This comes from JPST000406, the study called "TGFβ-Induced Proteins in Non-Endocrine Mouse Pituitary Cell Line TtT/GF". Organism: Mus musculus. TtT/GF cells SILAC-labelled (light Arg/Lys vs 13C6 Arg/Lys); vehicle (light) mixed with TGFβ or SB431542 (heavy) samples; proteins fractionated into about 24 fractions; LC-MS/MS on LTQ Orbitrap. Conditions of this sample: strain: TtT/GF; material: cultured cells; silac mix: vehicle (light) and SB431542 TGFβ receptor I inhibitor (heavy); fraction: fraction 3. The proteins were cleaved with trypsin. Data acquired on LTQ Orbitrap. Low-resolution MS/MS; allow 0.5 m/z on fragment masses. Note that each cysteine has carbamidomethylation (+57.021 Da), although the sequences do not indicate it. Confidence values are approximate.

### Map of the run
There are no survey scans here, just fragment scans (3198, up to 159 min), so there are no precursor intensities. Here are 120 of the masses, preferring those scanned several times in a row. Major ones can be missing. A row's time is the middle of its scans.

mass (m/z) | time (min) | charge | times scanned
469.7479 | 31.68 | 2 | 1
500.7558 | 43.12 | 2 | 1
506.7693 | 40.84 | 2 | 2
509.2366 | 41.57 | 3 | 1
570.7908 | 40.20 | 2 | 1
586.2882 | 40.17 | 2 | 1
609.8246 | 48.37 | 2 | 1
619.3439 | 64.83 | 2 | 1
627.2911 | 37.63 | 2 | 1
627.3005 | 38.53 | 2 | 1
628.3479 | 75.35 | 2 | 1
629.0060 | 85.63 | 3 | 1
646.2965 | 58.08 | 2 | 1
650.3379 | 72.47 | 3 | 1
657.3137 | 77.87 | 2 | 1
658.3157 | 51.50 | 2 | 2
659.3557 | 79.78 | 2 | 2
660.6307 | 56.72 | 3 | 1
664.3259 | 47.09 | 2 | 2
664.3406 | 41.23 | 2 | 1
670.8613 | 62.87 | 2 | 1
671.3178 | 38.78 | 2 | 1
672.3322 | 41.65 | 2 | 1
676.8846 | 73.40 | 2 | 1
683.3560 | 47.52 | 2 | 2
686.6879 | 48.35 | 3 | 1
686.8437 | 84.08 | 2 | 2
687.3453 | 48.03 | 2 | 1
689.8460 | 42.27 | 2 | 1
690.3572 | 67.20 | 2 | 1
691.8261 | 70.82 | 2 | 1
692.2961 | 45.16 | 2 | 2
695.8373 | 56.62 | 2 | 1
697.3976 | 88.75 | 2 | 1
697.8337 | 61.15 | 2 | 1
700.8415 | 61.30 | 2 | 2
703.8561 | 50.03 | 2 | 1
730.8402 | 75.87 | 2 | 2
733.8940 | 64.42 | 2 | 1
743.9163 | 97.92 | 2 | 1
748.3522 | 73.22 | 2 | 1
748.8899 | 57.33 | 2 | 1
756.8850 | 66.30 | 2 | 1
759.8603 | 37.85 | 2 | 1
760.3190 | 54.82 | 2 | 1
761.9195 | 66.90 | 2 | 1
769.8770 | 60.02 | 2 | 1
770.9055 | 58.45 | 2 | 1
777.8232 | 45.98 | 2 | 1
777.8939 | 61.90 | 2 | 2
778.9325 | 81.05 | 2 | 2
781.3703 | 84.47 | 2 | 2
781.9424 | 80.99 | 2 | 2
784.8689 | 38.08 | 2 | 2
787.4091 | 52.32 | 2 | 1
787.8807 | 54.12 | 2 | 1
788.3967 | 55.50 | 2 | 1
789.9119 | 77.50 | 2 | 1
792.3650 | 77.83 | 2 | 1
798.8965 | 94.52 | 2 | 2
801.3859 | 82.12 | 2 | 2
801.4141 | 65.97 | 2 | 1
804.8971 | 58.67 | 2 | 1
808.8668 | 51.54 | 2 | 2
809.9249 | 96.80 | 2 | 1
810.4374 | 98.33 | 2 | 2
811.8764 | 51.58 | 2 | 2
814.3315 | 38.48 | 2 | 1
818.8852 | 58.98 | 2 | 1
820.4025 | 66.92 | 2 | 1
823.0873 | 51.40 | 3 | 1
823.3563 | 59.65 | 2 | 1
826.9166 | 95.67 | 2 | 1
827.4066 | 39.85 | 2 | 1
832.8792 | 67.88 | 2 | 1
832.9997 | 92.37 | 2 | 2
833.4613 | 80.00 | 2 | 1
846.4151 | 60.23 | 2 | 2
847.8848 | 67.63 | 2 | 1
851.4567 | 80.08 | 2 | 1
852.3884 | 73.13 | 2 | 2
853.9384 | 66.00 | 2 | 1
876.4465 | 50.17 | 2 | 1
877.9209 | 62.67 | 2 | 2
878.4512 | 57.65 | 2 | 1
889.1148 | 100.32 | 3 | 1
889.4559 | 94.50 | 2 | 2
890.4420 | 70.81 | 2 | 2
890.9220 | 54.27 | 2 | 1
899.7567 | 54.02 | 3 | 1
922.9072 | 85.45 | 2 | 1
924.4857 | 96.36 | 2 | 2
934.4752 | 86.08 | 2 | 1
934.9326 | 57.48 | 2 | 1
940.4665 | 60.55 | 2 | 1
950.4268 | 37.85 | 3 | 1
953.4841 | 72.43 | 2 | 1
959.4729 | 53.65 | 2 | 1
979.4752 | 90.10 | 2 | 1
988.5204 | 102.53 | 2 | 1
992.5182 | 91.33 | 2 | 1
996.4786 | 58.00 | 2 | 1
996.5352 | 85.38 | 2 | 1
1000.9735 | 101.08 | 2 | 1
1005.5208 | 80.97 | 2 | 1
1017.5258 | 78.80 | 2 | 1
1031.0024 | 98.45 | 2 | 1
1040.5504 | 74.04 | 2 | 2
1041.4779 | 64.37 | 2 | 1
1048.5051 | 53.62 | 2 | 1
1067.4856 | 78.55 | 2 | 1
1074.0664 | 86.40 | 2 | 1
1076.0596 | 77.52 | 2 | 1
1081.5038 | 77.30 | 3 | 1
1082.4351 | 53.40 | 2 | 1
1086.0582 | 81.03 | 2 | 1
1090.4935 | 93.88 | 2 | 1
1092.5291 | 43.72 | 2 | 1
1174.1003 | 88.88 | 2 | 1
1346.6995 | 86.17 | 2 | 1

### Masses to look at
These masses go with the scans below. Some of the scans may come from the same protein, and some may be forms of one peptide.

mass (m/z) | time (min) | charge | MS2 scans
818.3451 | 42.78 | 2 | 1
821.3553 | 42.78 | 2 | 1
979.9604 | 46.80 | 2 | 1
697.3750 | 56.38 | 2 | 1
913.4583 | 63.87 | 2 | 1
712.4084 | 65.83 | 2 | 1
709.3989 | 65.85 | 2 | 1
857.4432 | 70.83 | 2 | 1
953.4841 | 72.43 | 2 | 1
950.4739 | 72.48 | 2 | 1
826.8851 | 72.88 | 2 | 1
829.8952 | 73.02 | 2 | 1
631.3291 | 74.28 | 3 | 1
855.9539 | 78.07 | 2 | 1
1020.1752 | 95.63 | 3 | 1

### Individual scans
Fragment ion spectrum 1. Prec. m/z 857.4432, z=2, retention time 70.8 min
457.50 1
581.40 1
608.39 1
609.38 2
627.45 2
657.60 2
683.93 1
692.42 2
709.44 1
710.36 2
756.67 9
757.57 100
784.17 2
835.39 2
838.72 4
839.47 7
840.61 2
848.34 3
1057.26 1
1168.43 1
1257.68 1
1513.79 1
Assignments: 756.67 = y(6); 757.57 = y(13)++; 581.40 = b(6); 1257.68 = b(12); 838.72 = y(7)-NH3; 848.34 = p-H2O++
Peptide: VTPPEGYDVVTVFR[Label:13C(6)]E
How sure: probable
Alternative assignments: nothing close
Source protein: PDZ and LIM domain protein 1 (Pdlim1, O70400)

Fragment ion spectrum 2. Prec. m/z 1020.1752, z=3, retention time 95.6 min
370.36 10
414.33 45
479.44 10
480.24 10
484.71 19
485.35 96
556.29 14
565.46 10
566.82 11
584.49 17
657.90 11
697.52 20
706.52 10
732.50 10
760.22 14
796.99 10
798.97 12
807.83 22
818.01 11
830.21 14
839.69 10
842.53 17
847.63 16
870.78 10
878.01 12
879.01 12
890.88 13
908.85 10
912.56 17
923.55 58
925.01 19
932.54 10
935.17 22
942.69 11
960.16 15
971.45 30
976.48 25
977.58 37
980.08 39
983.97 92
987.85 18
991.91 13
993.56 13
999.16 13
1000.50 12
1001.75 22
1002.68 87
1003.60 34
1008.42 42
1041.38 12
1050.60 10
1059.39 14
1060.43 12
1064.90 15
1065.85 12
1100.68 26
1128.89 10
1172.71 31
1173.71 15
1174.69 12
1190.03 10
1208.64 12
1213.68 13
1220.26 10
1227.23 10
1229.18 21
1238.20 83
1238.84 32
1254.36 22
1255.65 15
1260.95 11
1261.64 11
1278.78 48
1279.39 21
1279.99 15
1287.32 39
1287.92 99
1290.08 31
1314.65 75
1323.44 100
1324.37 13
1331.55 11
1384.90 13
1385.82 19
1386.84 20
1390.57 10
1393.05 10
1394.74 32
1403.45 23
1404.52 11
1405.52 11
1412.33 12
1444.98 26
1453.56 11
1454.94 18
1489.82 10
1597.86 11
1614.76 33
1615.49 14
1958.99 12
Assignments: 414.33 = y(3); 485.35 = y(4); 584.49 = y(5); 697.52 = y(6); 912.56 = y(8); 1100.68 = y(10); 1213.68 = y(11); 908.85 = y(17)++; 1000.50 = y(19)++; 1172.71 = b(11); 1314.65 = b(13); 1385.82 = b(14); 1614.76 = b(16); 923.55 = b(18)++; 1958.99 = b(19); 980.08 = b(19)++; 1238.20 = b(24)++; 1287.92 = b(25)++; 1323.44 = b(26)++; 1403.45 = b(27)++; 935.17 = y(18)-H2O++; 798.97 = b(16)-H2O++; 879.01 = b(17)-H2O++; 1278.78 = b(25)-H2O++; 932.54 = a(9); 1444.98 = b(28)-H2O++ or y(13); 1173.71 = b(11) iso1; 1386.84 = b(14) iso1
Peptide: TEDSGLQTQVIAAATQCALSTSQLVACTK[Label:13C(6)]
How sure: secure
Alternative assignments: nothing close
Source protein: Talin-1 (Tln1, P26039)

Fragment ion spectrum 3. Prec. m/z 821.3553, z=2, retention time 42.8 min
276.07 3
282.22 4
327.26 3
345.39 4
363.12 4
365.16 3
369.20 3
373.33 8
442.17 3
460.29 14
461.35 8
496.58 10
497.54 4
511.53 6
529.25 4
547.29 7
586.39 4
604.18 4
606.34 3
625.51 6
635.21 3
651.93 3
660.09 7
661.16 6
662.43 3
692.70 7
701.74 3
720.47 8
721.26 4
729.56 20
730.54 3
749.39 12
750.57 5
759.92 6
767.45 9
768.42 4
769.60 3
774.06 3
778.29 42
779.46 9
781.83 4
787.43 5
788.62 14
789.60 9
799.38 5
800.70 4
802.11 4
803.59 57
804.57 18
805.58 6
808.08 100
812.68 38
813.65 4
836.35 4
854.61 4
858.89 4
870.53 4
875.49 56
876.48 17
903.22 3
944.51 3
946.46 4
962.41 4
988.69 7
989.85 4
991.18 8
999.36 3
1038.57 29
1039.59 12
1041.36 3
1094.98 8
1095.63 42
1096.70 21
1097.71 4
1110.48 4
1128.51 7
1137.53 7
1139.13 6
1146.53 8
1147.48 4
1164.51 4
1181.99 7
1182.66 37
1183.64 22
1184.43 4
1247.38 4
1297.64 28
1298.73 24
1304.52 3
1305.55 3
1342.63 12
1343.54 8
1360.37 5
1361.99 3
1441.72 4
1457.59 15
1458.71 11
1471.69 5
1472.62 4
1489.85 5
Assignments: 282.22 = y(2); 496.58 = y(4); 625.51 = y(5); 788.62 = y(6); 875.49 = y(7); 1038.57 = y(8); 1095.63 = y(9); 1182.66 = y(10); 1297.64 = y(11); 1457.59 = y(12); 729.56 = y(12)++; 778.29 = y(13)++; 460.29 = b(4); 547.29 = b(5); 767.45 = b(7); 1146.53 = b(10); 327.26 = b(3)-H2O; 442.17 = b(4)-H2O; 529.25 = b(5)-H2O; 749.39 = b(7)-H2O; 836.35 = b(8)-H2O; 999.36 = b(9)-H2O; 1128.51 = b(10)-H2O; 1342.63 = b(12)-H2O; 1471.69 = b(13)-H2O; 812.68 = p-H2O++; 497.54 = y(4) iso1; 750.57 = b(7)-H2O iso1; 768.42 = b(7) iso1; 789.60 = y(6) iso1; 876.48 = y(7) iso1; 1039.59 = y(8) iso1; 1096.70 = y(9) iso1; 1147.48 = b(10) iso1; 1183.64 = y(10) iso1; 1298.73 = y(11) iso1; 1343.54 = b(12)-H2O iso1; 1458.71 = y(12) iso1; 1472.62 = b(13)-H2O iso1
Peptide: SPCDSGYSYETIEK[Label:13C(6)]
How sure: secure
Alternative assignments: nothing close
Source protein: Microtubule-associated protein 1B (Map1b, P14873)

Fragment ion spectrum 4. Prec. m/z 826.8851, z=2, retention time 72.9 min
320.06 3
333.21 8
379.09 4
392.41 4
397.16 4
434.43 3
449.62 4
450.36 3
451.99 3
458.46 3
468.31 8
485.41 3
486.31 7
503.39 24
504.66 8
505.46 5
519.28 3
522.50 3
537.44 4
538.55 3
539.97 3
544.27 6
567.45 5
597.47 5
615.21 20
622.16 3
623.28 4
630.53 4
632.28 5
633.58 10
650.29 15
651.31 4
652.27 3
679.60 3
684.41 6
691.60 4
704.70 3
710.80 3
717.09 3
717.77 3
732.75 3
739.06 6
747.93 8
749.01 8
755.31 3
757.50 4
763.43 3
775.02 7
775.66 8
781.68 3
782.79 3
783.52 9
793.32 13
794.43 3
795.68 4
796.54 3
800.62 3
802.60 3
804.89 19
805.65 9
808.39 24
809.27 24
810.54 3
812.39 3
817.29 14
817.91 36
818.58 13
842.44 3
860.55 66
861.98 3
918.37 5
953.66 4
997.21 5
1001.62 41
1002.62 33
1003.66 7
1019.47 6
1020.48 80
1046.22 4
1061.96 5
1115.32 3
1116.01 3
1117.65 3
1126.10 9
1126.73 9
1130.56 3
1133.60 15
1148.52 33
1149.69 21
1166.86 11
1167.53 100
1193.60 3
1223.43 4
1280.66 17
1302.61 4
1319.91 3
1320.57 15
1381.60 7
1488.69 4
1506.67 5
Assignments: 333.21 = y(2); 763.43 = y(6); 860.55 = y(7); 1020.48 = y(8); 1167.53 = y(9); 1280.66 = y(10); 1381.60 = y(11); 747.93 = y(12)++; 486.31 = b(5); 633.58 = b(6); 793.32 = b(7); 1019.47 = b(9); 1148.52 = b(10); 1320.57 = b(12); 1506.67 = b(13); 842.44 = y(7)-H2O; 468.31 = b(5)-H2O; 615.21 = b(6)-H2O; 1001.62 = b(9)-H2O; 1130.56 = b(10)-H2O; 1302.61 = b(12)-H2O; 1488.69 = b(13)-H2O; 458.46 = a(5); 817.91 = p-H2O++; 794.43 = b(7) iso1; 1002.62 = b(9)-H2O iso1; 1149.69 = b(10) iso1
Peptide: ASLTLFCPEEGDWK
How sure: secure
Alternative assignments: nothing close
Source protein: Microtubule-associated protein 1B (Map1b, P14873)

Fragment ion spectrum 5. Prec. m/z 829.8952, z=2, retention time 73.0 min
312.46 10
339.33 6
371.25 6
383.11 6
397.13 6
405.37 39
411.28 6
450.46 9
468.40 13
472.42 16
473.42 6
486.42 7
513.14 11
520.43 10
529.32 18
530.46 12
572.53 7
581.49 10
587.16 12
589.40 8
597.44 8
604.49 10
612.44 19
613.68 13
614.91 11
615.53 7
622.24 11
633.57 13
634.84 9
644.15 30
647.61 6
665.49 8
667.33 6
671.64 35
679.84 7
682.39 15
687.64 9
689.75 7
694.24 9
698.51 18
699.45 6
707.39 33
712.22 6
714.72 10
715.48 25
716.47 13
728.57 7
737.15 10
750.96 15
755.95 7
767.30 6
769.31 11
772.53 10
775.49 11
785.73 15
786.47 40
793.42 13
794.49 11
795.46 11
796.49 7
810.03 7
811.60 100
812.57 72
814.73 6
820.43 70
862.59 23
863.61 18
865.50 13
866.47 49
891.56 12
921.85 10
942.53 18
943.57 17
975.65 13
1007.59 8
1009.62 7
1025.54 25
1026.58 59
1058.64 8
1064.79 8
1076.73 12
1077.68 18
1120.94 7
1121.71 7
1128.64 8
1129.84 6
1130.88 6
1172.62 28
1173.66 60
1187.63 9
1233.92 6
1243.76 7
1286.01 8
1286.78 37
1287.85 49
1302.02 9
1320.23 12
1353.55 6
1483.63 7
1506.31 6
Relative to scan 4, this peptide measures about 6.02 Da heavier. Shared peaks include scan 4's b(5), b(6) and b(7). Moved by the same mass: that scan's y(2) to 339.33, y(6) to 769.31, y(7) to 866.47, y(8) to 1026.58, y(9) to 1173.66.
Assignments: 339.33 = y(2); 769.31 = y(6); 866.47 = y(7); 1026.58 = y(8); 1173.66 = y(9); 1286.78 = y(10); 644.15 = y(10)++; 750.96 = y(12)++; 486.42 = b(5); 633.57 = b(6); 793.42 = b(7); 1009.62 = y(8)-NH3; 468.40 = b(5)-H2O; 615.53 = b(6)-H2O; 775.49 = b(7)-H2O; 1187.63 = b(11)-H2O; 820.43 = p-H2O++
Peptide: ASLTLFCPEEGDWK[Label:13C(6)]
How sure: secure
Alternative assignments: nothing close
Source protein: Microtubule-associated protein 1B (Map1b, P14873)

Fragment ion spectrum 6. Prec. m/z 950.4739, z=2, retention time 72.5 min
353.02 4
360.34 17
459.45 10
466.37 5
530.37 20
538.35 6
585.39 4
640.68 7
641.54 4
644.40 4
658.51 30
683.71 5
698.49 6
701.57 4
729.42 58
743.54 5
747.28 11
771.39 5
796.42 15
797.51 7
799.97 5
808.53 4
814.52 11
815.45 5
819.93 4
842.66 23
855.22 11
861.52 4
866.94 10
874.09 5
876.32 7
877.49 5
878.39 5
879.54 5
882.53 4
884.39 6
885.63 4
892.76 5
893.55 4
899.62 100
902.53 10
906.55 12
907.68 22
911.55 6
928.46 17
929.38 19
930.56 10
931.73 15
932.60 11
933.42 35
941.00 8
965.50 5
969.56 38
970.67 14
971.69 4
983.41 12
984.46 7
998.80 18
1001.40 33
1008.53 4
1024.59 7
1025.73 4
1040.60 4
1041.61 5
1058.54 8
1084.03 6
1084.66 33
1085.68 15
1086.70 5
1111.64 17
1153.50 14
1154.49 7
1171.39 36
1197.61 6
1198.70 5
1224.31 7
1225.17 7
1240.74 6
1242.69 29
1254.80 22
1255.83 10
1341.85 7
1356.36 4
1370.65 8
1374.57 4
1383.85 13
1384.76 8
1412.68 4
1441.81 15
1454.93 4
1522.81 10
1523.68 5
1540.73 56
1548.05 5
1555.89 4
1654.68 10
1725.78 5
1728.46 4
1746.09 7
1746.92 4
Assignments: 360.34 = y(3); 459.45 = y(4); 530.37 = y(5); 658.51 = y(6); 729.42 = y(7); 842.66 = y(8); 899.62 = y(9); 998.80 = y(10); 1111.64 = y(11); 1240.74 = y(12); 1341.85 = y(13); 902.53 = b(8); 1001.40 = b(9); 1058.54 = b(10); 1171.39 = b(11); 1242.69 = b(12); 1370.65 = b(13); 1441.81 = b(14); 1540.73 = b(15); 1654.68 = b(16); 1725.78 = b(17); 882.53 = y(9)-NH3; 771.39 = b(7)-H2O; 884.39 = b(8)-H2O; 983.41 = b(9)-H2O; 1040.60 = b(10)-H2O; 1041.61 = b(10)-NH3; 1153.50 = b(11)-H2O; 1522.81 = b(15)-H2O
Peptide: NEEDATELVGLAQAVNAR
How sure: secure
Alternative assignments: nothing close
Source protein: Ubiquitin-like modifier-activating enzyme 1 (Uba1, Q02053)

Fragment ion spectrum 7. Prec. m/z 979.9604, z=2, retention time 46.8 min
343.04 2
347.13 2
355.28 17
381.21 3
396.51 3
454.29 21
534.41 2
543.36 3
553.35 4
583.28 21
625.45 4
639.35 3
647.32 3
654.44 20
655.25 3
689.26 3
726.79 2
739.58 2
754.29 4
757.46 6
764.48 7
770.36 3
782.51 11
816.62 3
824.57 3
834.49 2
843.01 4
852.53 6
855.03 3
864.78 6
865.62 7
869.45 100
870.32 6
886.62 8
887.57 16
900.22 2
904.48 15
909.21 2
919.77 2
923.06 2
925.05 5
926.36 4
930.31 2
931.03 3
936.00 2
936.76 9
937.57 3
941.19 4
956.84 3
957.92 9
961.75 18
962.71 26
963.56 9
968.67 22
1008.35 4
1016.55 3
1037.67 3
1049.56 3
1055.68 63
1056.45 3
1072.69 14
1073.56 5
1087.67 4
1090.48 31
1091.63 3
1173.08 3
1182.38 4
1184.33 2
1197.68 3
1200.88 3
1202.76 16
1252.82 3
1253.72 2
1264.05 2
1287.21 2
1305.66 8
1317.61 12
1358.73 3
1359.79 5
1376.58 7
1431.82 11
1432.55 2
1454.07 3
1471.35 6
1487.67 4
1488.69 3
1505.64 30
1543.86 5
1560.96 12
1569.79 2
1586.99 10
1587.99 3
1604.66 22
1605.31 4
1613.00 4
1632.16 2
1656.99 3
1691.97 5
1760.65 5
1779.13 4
Assignments: 355.28 = y(3); 454.29 = y(4); 583.28 = y(5); 654.44 = y(6); 782.51 = y(7); 869.45 = y(8); 968.67 = y(9); 1055.68 = y(10); 1202.76 = y(11); 1317.61 = y(12); 1431.82 = y(13); 1560.96 = y(14); 757.46 = b(8); 904.48 = b(9); 1090.48 = b(11); 1305.66 = b(13); 1376.58 = b(14); 1505.64 = b(15); 1604.66 = b(16); 1691.97 = b(17); 764.48 = y(7)-H2O; 1037.67 = y(10)-H2O; 1543.86 = y(14)-NH3; 381.21 = b(5)-H2O; 625.45 = b(7)-NH3; 887.57 = b(9)-NH3; 1072.69 = b(11)-H2O; 1358.73 = b(14)-H2O; 1359.79 = b(14)-NH3; 1487.67 = b(15)-H2O; 1586.99 = b(16)-H2O; 655.25 = y(6) iso1; 870.32 = y(8) iso1; 1091.63 = b(11) iso1; 1587.99 = b(16)-H2O iso1
Peptide: AANAAENDFSVSQAEVSSR[Label:13C(6)]
How sure: secure
Alternative assignments: nothing close
Source protein: ATP-binding cassette sub-family F member 1 (Abcf1, Q6P542)

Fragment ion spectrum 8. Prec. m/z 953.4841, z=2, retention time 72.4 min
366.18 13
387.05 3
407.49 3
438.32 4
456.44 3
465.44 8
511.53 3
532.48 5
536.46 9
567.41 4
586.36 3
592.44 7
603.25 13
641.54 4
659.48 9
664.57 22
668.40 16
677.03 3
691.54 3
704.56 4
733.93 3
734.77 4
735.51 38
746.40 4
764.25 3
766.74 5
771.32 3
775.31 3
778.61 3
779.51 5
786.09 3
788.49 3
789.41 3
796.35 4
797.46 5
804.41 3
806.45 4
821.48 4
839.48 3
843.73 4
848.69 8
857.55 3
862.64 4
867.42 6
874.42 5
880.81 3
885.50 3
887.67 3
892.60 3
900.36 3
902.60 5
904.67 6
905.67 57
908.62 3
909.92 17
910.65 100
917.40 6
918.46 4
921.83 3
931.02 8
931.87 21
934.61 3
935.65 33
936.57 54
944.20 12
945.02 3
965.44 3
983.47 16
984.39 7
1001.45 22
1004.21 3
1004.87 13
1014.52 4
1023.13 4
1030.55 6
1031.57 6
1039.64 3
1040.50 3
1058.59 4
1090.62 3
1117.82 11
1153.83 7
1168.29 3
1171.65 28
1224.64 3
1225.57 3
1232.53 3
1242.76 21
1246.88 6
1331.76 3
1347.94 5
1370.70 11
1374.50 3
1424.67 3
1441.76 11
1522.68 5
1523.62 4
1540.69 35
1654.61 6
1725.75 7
Compared with scan 6, the neutral mass is about 6.02 Da heavier. The peaks in common include scan 6's b(8), b(9), b(10), b(11), b(12), b(13), b(14) and b(15). Moved by the same mass: that scan's y(3) to 366.18, y(4) to 465.44, y(5) to 536.46, y(6) to 664.57, y(7) to 735.51.
Assignments: 366.18 = y(3); 465.44 = y(4); 536.46 = y(5); 664.57 = y(6); 735.51 = y(7); 848.69 = y(8); 905.67 = y(9); 1004.87 = y(10); 1117.82 = y(11); 1246.88 = y(12); 1347.94 = y(13); 789.41 = b(7); 902.60 = b(8); 1001.45 = b(9); 1058.59 = b(10); 1171.65 = b(11); 1242.76 = b(12); 1370.70 = b(13); 1441.76 = b(14); 1540.69 = b(15); 771.32 = b(7)-H2O; 885.50 = b(8)-NH3; 983.47 = b(9)-H2O; 1224.64 = b(12)-H2O; 1424.67 = b(14)-NH3; 874.42 = a(8)
Peptide: NEEDATELVGLAQAVNAR[Label:13C(6)]
How sure: secure
Alternative assignments: nothing close
Source protein: Ubiquitin-like modifier-activating enzyme 1 (Uba1, Q02053)

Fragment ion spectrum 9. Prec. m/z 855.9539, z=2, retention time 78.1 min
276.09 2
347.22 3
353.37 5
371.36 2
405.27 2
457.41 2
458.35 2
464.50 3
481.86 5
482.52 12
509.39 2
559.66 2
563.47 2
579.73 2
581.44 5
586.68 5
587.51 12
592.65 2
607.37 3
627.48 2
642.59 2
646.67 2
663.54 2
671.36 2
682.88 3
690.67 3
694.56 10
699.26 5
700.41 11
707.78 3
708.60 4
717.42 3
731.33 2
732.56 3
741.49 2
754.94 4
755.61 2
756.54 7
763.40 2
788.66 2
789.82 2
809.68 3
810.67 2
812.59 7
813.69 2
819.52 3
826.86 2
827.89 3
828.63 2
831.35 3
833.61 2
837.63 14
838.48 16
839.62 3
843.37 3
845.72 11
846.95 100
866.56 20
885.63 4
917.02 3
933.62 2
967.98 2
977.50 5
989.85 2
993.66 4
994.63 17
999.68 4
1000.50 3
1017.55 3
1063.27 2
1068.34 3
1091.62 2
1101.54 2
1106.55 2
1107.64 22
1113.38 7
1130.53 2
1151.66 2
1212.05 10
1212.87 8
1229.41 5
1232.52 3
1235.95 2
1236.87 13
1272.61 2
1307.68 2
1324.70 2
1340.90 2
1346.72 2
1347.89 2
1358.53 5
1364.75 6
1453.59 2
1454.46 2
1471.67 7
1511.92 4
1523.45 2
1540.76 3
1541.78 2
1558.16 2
Assignments: 353.37 = y(3); 482.52 = y(4); 581.44 = y(5); 694.56 = y(6); 809.68 = y(7); 866.56 = y(8); 994.63 = y(9); 1107.64 = y(10); 1236.87 = y(11); 1364.75 = y(12); 1511.92 = y(13); 756.54 = y(13)++; 347.22 = b(3); 717.42 = b(6); 845.72 = b(7); 1017.55 = b(9); 1130.53 = b(10); 1471.67 = b(13); 563.47 = y(5)-H2O; 977.50 = y(9)-NH3; 1346.72 = y(12)-H2O; 458.35 = b(4)-NH3; 587.51 = b(5)-NH3; 700.41 = b(6)-NH3; 885.63 = b(8)-NH3; 1540.76 = b(14)-H2O; 846.95 = p-H2O++; 810.67 = y(7) iso1
Peptide: QAFQELQGDLVELSK[Label:13C(6)]
How sure: secure
Alternative assignments: nothing close
Source protein: Pumilio homolog 3 (Pum3, Q8BKS9)

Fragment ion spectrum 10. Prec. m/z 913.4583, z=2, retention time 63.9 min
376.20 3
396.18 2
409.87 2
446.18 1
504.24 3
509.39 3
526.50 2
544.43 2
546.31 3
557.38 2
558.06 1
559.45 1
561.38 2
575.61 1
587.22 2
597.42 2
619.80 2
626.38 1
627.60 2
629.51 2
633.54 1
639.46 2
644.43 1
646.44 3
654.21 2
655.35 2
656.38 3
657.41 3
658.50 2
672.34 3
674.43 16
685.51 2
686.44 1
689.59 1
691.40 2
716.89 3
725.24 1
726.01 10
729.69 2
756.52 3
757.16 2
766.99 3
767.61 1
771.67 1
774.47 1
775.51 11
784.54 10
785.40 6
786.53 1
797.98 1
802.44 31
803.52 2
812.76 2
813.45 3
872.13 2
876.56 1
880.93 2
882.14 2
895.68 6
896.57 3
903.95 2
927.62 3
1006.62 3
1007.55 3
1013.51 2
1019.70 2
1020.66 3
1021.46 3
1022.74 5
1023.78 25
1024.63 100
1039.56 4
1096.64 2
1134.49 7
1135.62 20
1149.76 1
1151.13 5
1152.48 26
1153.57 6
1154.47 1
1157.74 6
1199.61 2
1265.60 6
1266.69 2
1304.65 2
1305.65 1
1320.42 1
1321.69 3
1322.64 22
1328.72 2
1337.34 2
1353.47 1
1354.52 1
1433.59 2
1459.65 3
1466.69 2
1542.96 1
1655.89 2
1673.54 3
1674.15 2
Assignments: 756.52 = y(6); 813.45 = y(7); 1024.63 = y(9); 1152.48 = y(10); 1265.60 = y(11); 1322.64 = y(12); 726.01 = y(13)++; 775.51 = y(14)++; 376.20 = b(3); 504.24 = b(4); 674.43 = b(6); 802.44 = b(7); 1199.61 = b(11); 1328.72 = b(12); 1459.65 = b(13); 1006.62 = y(9)-H2O; 1007.55 = y(9)-NH3; 1134.49 = y(10)-H2O; 1135.62 = y(10)-NH3; 716.89 = y(13)-H2O++; 656.38 = b(6)-H2O; 657.41 = b(6)-NH3; 784.54 = b(7)-H2O; 646.44 = a(6); 803.52 = b(7) iso1; 1153.57 = y(10) iso1; 1266.69 = y(11) iso1
Peptide: FEVQGLQPNGEEMTLK[Label:13C(6)]
How sure: secure
Alternative assignments: nothing close
Source protein: Ubiquitin-like modifier-activating enzyme 1 (Uba1, Q02053)

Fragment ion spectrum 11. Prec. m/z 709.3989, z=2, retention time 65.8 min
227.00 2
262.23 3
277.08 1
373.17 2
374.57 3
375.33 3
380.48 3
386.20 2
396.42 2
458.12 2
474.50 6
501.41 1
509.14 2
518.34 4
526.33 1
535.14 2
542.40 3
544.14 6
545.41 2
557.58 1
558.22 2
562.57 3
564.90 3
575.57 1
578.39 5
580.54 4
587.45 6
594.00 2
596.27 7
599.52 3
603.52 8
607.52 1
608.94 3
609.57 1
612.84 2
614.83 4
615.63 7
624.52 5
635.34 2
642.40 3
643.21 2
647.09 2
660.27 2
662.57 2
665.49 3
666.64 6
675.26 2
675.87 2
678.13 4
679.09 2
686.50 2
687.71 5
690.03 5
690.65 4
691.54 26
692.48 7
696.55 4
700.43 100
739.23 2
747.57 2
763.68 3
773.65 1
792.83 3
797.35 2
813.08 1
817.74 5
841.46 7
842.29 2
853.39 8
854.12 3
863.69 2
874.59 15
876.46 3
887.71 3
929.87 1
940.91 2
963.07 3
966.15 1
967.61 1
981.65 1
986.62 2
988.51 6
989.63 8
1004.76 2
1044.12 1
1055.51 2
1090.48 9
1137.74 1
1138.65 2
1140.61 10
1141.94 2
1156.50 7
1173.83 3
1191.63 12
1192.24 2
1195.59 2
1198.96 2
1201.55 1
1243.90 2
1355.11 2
Assignments: 262.23 = y(2); 474.50 = y(4); 603.52 = y(5); 874.59 = y(8); 989.63 = y(9); 1090.48 = y(10); 1191.63 = y(11); 1243.90 = b(12); 1173.83 = y(11)-H2O; 696.55 = b(7)-H2O; 700.43 = p-H2O++
Peptide: ILTTDGLTEVISR
How sure: secure
Alternative assignments: nothing close
Source protein: Small ribosomal subunit protein bS21m (Mrps21, P58059)

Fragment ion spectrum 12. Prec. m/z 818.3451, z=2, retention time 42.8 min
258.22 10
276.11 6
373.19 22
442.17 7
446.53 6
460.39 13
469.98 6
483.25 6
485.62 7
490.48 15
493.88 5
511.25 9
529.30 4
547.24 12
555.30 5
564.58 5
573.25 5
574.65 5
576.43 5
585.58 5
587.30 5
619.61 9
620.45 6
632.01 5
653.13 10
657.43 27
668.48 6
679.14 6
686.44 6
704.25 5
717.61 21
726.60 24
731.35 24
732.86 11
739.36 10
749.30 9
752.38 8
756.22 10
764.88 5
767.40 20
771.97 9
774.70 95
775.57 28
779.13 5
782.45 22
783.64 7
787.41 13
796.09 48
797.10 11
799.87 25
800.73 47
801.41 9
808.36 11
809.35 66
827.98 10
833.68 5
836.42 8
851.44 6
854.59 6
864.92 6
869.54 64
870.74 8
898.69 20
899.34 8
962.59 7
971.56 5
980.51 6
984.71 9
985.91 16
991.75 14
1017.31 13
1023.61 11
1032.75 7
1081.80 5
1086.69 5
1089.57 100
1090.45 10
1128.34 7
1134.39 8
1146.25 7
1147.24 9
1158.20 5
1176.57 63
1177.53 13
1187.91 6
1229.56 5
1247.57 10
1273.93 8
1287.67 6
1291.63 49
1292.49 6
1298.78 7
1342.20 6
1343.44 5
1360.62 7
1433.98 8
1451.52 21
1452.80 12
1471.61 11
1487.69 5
Compared with scan 3, this peptide measures about 6.02 Da lighter. Shared peaks include scan 3's b(4), b(5) and b(7). Shifted by that mass: that scan's y(2) to 276.11, y(4) to 490.48, y(5) to 619.61, y(6) to 782.45, y(7) to 869.54.
Assignments: 276.11 = y(2); 490.48 = y(4); 619.61 = y(5); 782.45 = y(6); 869.54 = y(7); 1089.57 = y(9); 1176.57 = y(10); 1291.63 = y(11); 1451.52 = y(12); 726.60 = y(12)++; 774.70 = y(13)++; 460.39 = b(4); 547.24 = b(5); 767.40 = b(7); 1017.31 = b(9); 1247.57 = b(11); 1360.62 = b(12); 258.22 = y(2)-H2O; 851.44 = y(7)-H2O; 442.17 = b(4)-H2O; 529.30 = b(5)-H2O; 749.30 = b(7)-H2O; 836.42 = b(8)-H2O; 1128.34 = b(10)-H2O; 1229.56 = b(11)-H2O; 1471.61 = b(13)-H2O; 739.36 = a(7); 809.35 = p-H2O++; 783.64 = y(6) iso1; 1090.45 = y(9) iso1; 1177.53 = y(10) iso1; 1292.49 = y(11) iso1
Peptide: SPCDSGYSYETIEK
How sure: secure
Alternative assignments: nothing close
Source protein: Microtubule-associated protein 1B (Map1b, P14873)

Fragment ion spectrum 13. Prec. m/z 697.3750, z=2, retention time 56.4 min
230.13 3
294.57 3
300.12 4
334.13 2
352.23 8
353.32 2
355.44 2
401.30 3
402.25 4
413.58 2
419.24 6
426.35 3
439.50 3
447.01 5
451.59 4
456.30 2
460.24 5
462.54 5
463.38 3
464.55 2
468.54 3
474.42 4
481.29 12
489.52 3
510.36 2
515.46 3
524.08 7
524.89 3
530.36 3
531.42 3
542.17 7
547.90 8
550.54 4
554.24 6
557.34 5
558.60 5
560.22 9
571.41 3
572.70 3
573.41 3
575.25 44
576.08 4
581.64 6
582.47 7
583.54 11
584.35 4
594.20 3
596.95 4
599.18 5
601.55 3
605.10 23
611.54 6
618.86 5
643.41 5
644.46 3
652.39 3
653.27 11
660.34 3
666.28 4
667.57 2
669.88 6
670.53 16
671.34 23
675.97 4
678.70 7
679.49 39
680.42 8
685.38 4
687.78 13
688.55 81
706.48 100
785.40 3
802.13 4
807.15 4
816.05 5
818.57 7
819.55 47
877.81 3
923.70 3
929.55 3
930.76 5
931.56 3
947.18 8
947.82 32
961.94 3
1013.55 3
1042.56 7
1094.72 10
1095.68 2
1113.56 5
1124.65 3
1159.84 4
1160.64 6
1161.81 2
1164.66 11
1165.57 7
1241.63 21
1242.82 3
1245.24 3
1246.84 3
Assignments: 352.23 = y(3); 481.29 = y(4); 706.48 = y(6); 819.55 = y(7); 947.82 = y(8); 1094.72 = y(9); 583.54 = y(10)++; 300.12 = b(3); 575.25 = b(5); 785.40 = b(7); 1042.56 = b(9); 1113.56 = b(10); 1241.63 = b(11); 929.55 = y(8)-H2O; 557.34 = b(5)-H2O; 670.53 = b(6)-H2O; 671.34 = b(6)-NH3; 419.24 = a(4); 688.55 = p-H2O++; 353.32 = y(3) iso1; 576.08 = b(5) iso1; 1242.82 = b(11) iso1
Peptide: IDAFQLPQEAQK[Label:13C(6)]
How sure: secure
Alternative assignments: nothing close
Source protein: Utrophin (Utrn, E9Q6R7)

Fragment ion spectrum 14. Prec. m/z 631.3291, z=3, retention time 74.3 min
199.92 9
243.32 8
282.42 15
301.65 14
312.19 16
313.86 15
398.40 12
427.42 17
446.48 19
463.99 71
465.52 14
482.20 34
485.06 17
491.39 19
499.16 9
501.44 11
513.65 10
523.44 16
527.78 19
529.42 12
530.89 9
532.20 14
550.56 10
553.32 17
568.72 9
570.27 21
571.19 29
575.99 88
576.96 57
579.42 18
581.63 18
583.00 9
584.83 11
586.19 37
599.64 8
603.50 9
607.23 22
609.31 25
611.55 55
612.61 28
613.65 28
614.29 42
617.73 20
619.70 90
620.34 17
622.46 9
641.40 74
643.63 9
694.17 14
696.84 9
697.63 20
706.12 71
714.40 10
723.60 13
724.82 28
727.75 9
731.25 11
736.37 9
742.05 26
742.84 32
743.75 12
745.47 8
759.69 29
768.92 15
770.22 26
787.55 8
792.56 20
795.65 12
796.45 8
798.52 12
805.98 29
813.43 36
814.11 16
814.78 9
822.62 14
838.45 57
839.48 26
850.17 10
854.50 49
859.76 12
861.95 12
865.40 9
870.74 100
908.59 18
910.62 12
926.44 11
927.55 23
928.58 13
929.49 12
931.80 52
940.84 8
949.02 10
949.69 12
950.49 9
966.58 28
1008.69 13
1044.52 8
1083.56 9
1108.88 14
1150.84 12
Assignments: 282.42 = y(2); 482.20 = y(4); 611.55 = y(5); 838.45 = y(7); 966.58 = y(8); 575.99 = y(10)++; 570.27 = b(5); 813.43 = b(8); 926.44 = b(9); 463.99 = b(9)++; 706.12 = b(13)++; 805.98 = b(15)++; 870.74 = b(16)++; 641.40 = b(6) or b(12)++; 612.61 = y(5) iso1; 839.48 = y(7) iso1
Peptide: AQEQLATALQNLEEAEK[Label:13C(6)]
How sure: secure
Alternative assignments: nothing close
Source protein: Tropomyosin alpha-4 chain (Tpm4, Q6IRU2)

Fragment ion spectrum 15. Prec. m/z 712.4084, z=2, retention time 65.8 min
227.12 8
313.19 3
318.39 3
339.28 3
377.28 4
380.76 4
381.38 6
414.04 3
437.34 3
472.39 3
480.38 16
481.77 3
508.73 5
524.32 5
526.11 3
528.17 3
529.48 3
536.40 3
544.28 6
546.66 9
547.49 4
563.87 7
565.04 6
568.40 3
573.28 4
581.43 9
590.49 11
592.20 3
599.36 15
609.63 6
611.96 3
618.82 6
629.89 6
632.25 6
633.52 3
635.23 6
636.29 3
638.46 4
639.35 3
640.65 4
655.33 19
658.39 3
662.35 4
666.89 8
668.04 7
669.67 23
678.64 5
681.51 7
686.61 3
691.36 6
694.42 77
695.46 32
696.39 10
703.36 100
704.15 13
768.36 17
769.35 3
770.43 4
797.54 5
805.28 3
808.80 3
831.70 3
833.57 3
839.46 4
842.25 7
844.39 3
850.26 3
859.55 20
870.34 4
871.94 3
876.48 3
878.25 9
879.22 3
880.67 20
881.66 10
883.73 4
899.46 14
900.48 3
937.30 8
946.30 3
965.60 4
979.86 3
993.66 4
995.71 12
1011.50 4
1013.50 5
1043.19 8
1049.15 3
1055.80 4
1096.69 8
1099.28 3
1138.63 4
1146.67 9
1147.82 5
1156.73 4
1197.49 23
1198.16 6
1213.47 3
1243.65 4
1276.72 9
Relative to scan 11, the neutral mass is about 6.02 Da heavier. Recurring here: that scan's b(12). Moved by the same mass: that scan's y(4) to 480.38, y(8) to 880.67, y(9) to 995.71, y(10) to 1096.69, y(11) to 1197.49.
Assignments: 381.38 = y(3); 480.38 = y(4); 880.67 = y(8); 995.71 = y(9); 1096.69 = y(10); 1197.49 = y(11); 599.36 = y(11)++; 227.12 = b(2); 544.28 = b(5); 1156.73 = b(11); 1243.65 = b(12); 590.49 = y(11)-H2O++; 797.54 = b(8)-H2O; 1138.63 = b(11)-H2O; 703.36 = p-H2O++; 881.66 = y(8) iso1
Peptide: ILTTDGLTEVISR[Label:13C(6)]
How sure: secure
Alternative assignments: nothing close
Source protein: Small ribosomal subunit protein bS21m (Mrps21, P58059)

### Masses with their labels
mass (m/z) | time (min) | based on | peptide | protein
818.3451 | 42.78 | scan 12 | SPCDSGYSYETIEK | Map1b
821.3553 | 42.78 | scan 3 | SPCDSGYSYETIEK[Label:13C(6)] | Map1b
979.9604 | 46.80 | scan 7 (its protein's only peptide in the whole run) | AANAAENDFSVSQAEVSSR[Label:13C(6)] | Abcf1 (rests on one peptide)
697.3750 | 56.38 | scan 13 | IDAFQLPQEAQK[Label:13C(6)] | Utrn
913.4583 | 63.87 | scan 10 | FEVQGLQPNGEEMTLK[Label:13C(6)] | Uba1
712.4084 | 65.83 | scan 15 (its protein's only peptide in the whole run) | ILTTDGLTEVISR[Label:13C(6)] | Mrps21 (rests on one peptide)
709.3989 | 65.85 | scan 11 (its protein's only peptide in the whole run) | ILTTDGLTEVISR | Mrps21 (rests on one peptide)
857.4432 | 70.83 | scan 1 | VTPPEGYDVVTVFR[Label:13C(6)]E | Pdlim1
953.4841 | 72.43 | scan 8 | NEEDATELVGLAQAVNAR[Label:13C(6)] | Uba1
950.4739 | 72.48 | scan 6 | NEEDATELVGLAQAVNAR | Uba1
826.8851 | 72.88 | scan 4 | ASLTLFCPEEGDWK | Map1b
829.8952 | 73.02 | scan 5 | ASLTLFCPEEGDWK[Label:13C(6)] | Map1b
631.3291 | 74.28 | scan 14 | AQEQLATALQNLEEAEK[Label:13C(6)] | Tpm4
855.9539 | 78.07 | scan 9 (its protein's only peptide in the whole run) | QAFQELQGDLVELSK[Label:13C(6)] | Pum3 (rests on one peptide)
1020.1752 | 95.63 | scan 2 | TEDSGLQTQVIAAATQCALSTSQLVACTK[Label:13C(6)] | Tln1

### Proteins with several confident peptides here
- Scans 3, 4, 5 and 12: 2 peptides of Microtubule-associated protein 1B (Map1b, P14873). These scans cover residues 184-197 and 1911-1924 of its 2464 residues.
- Scans 6, 8 and 10: 2 peptides of Ubiquitin-like modifier-activating enzyme 1 (Uba1, Q02053). These scans cover residues 351-368 and 958-973 of its 1058 residues.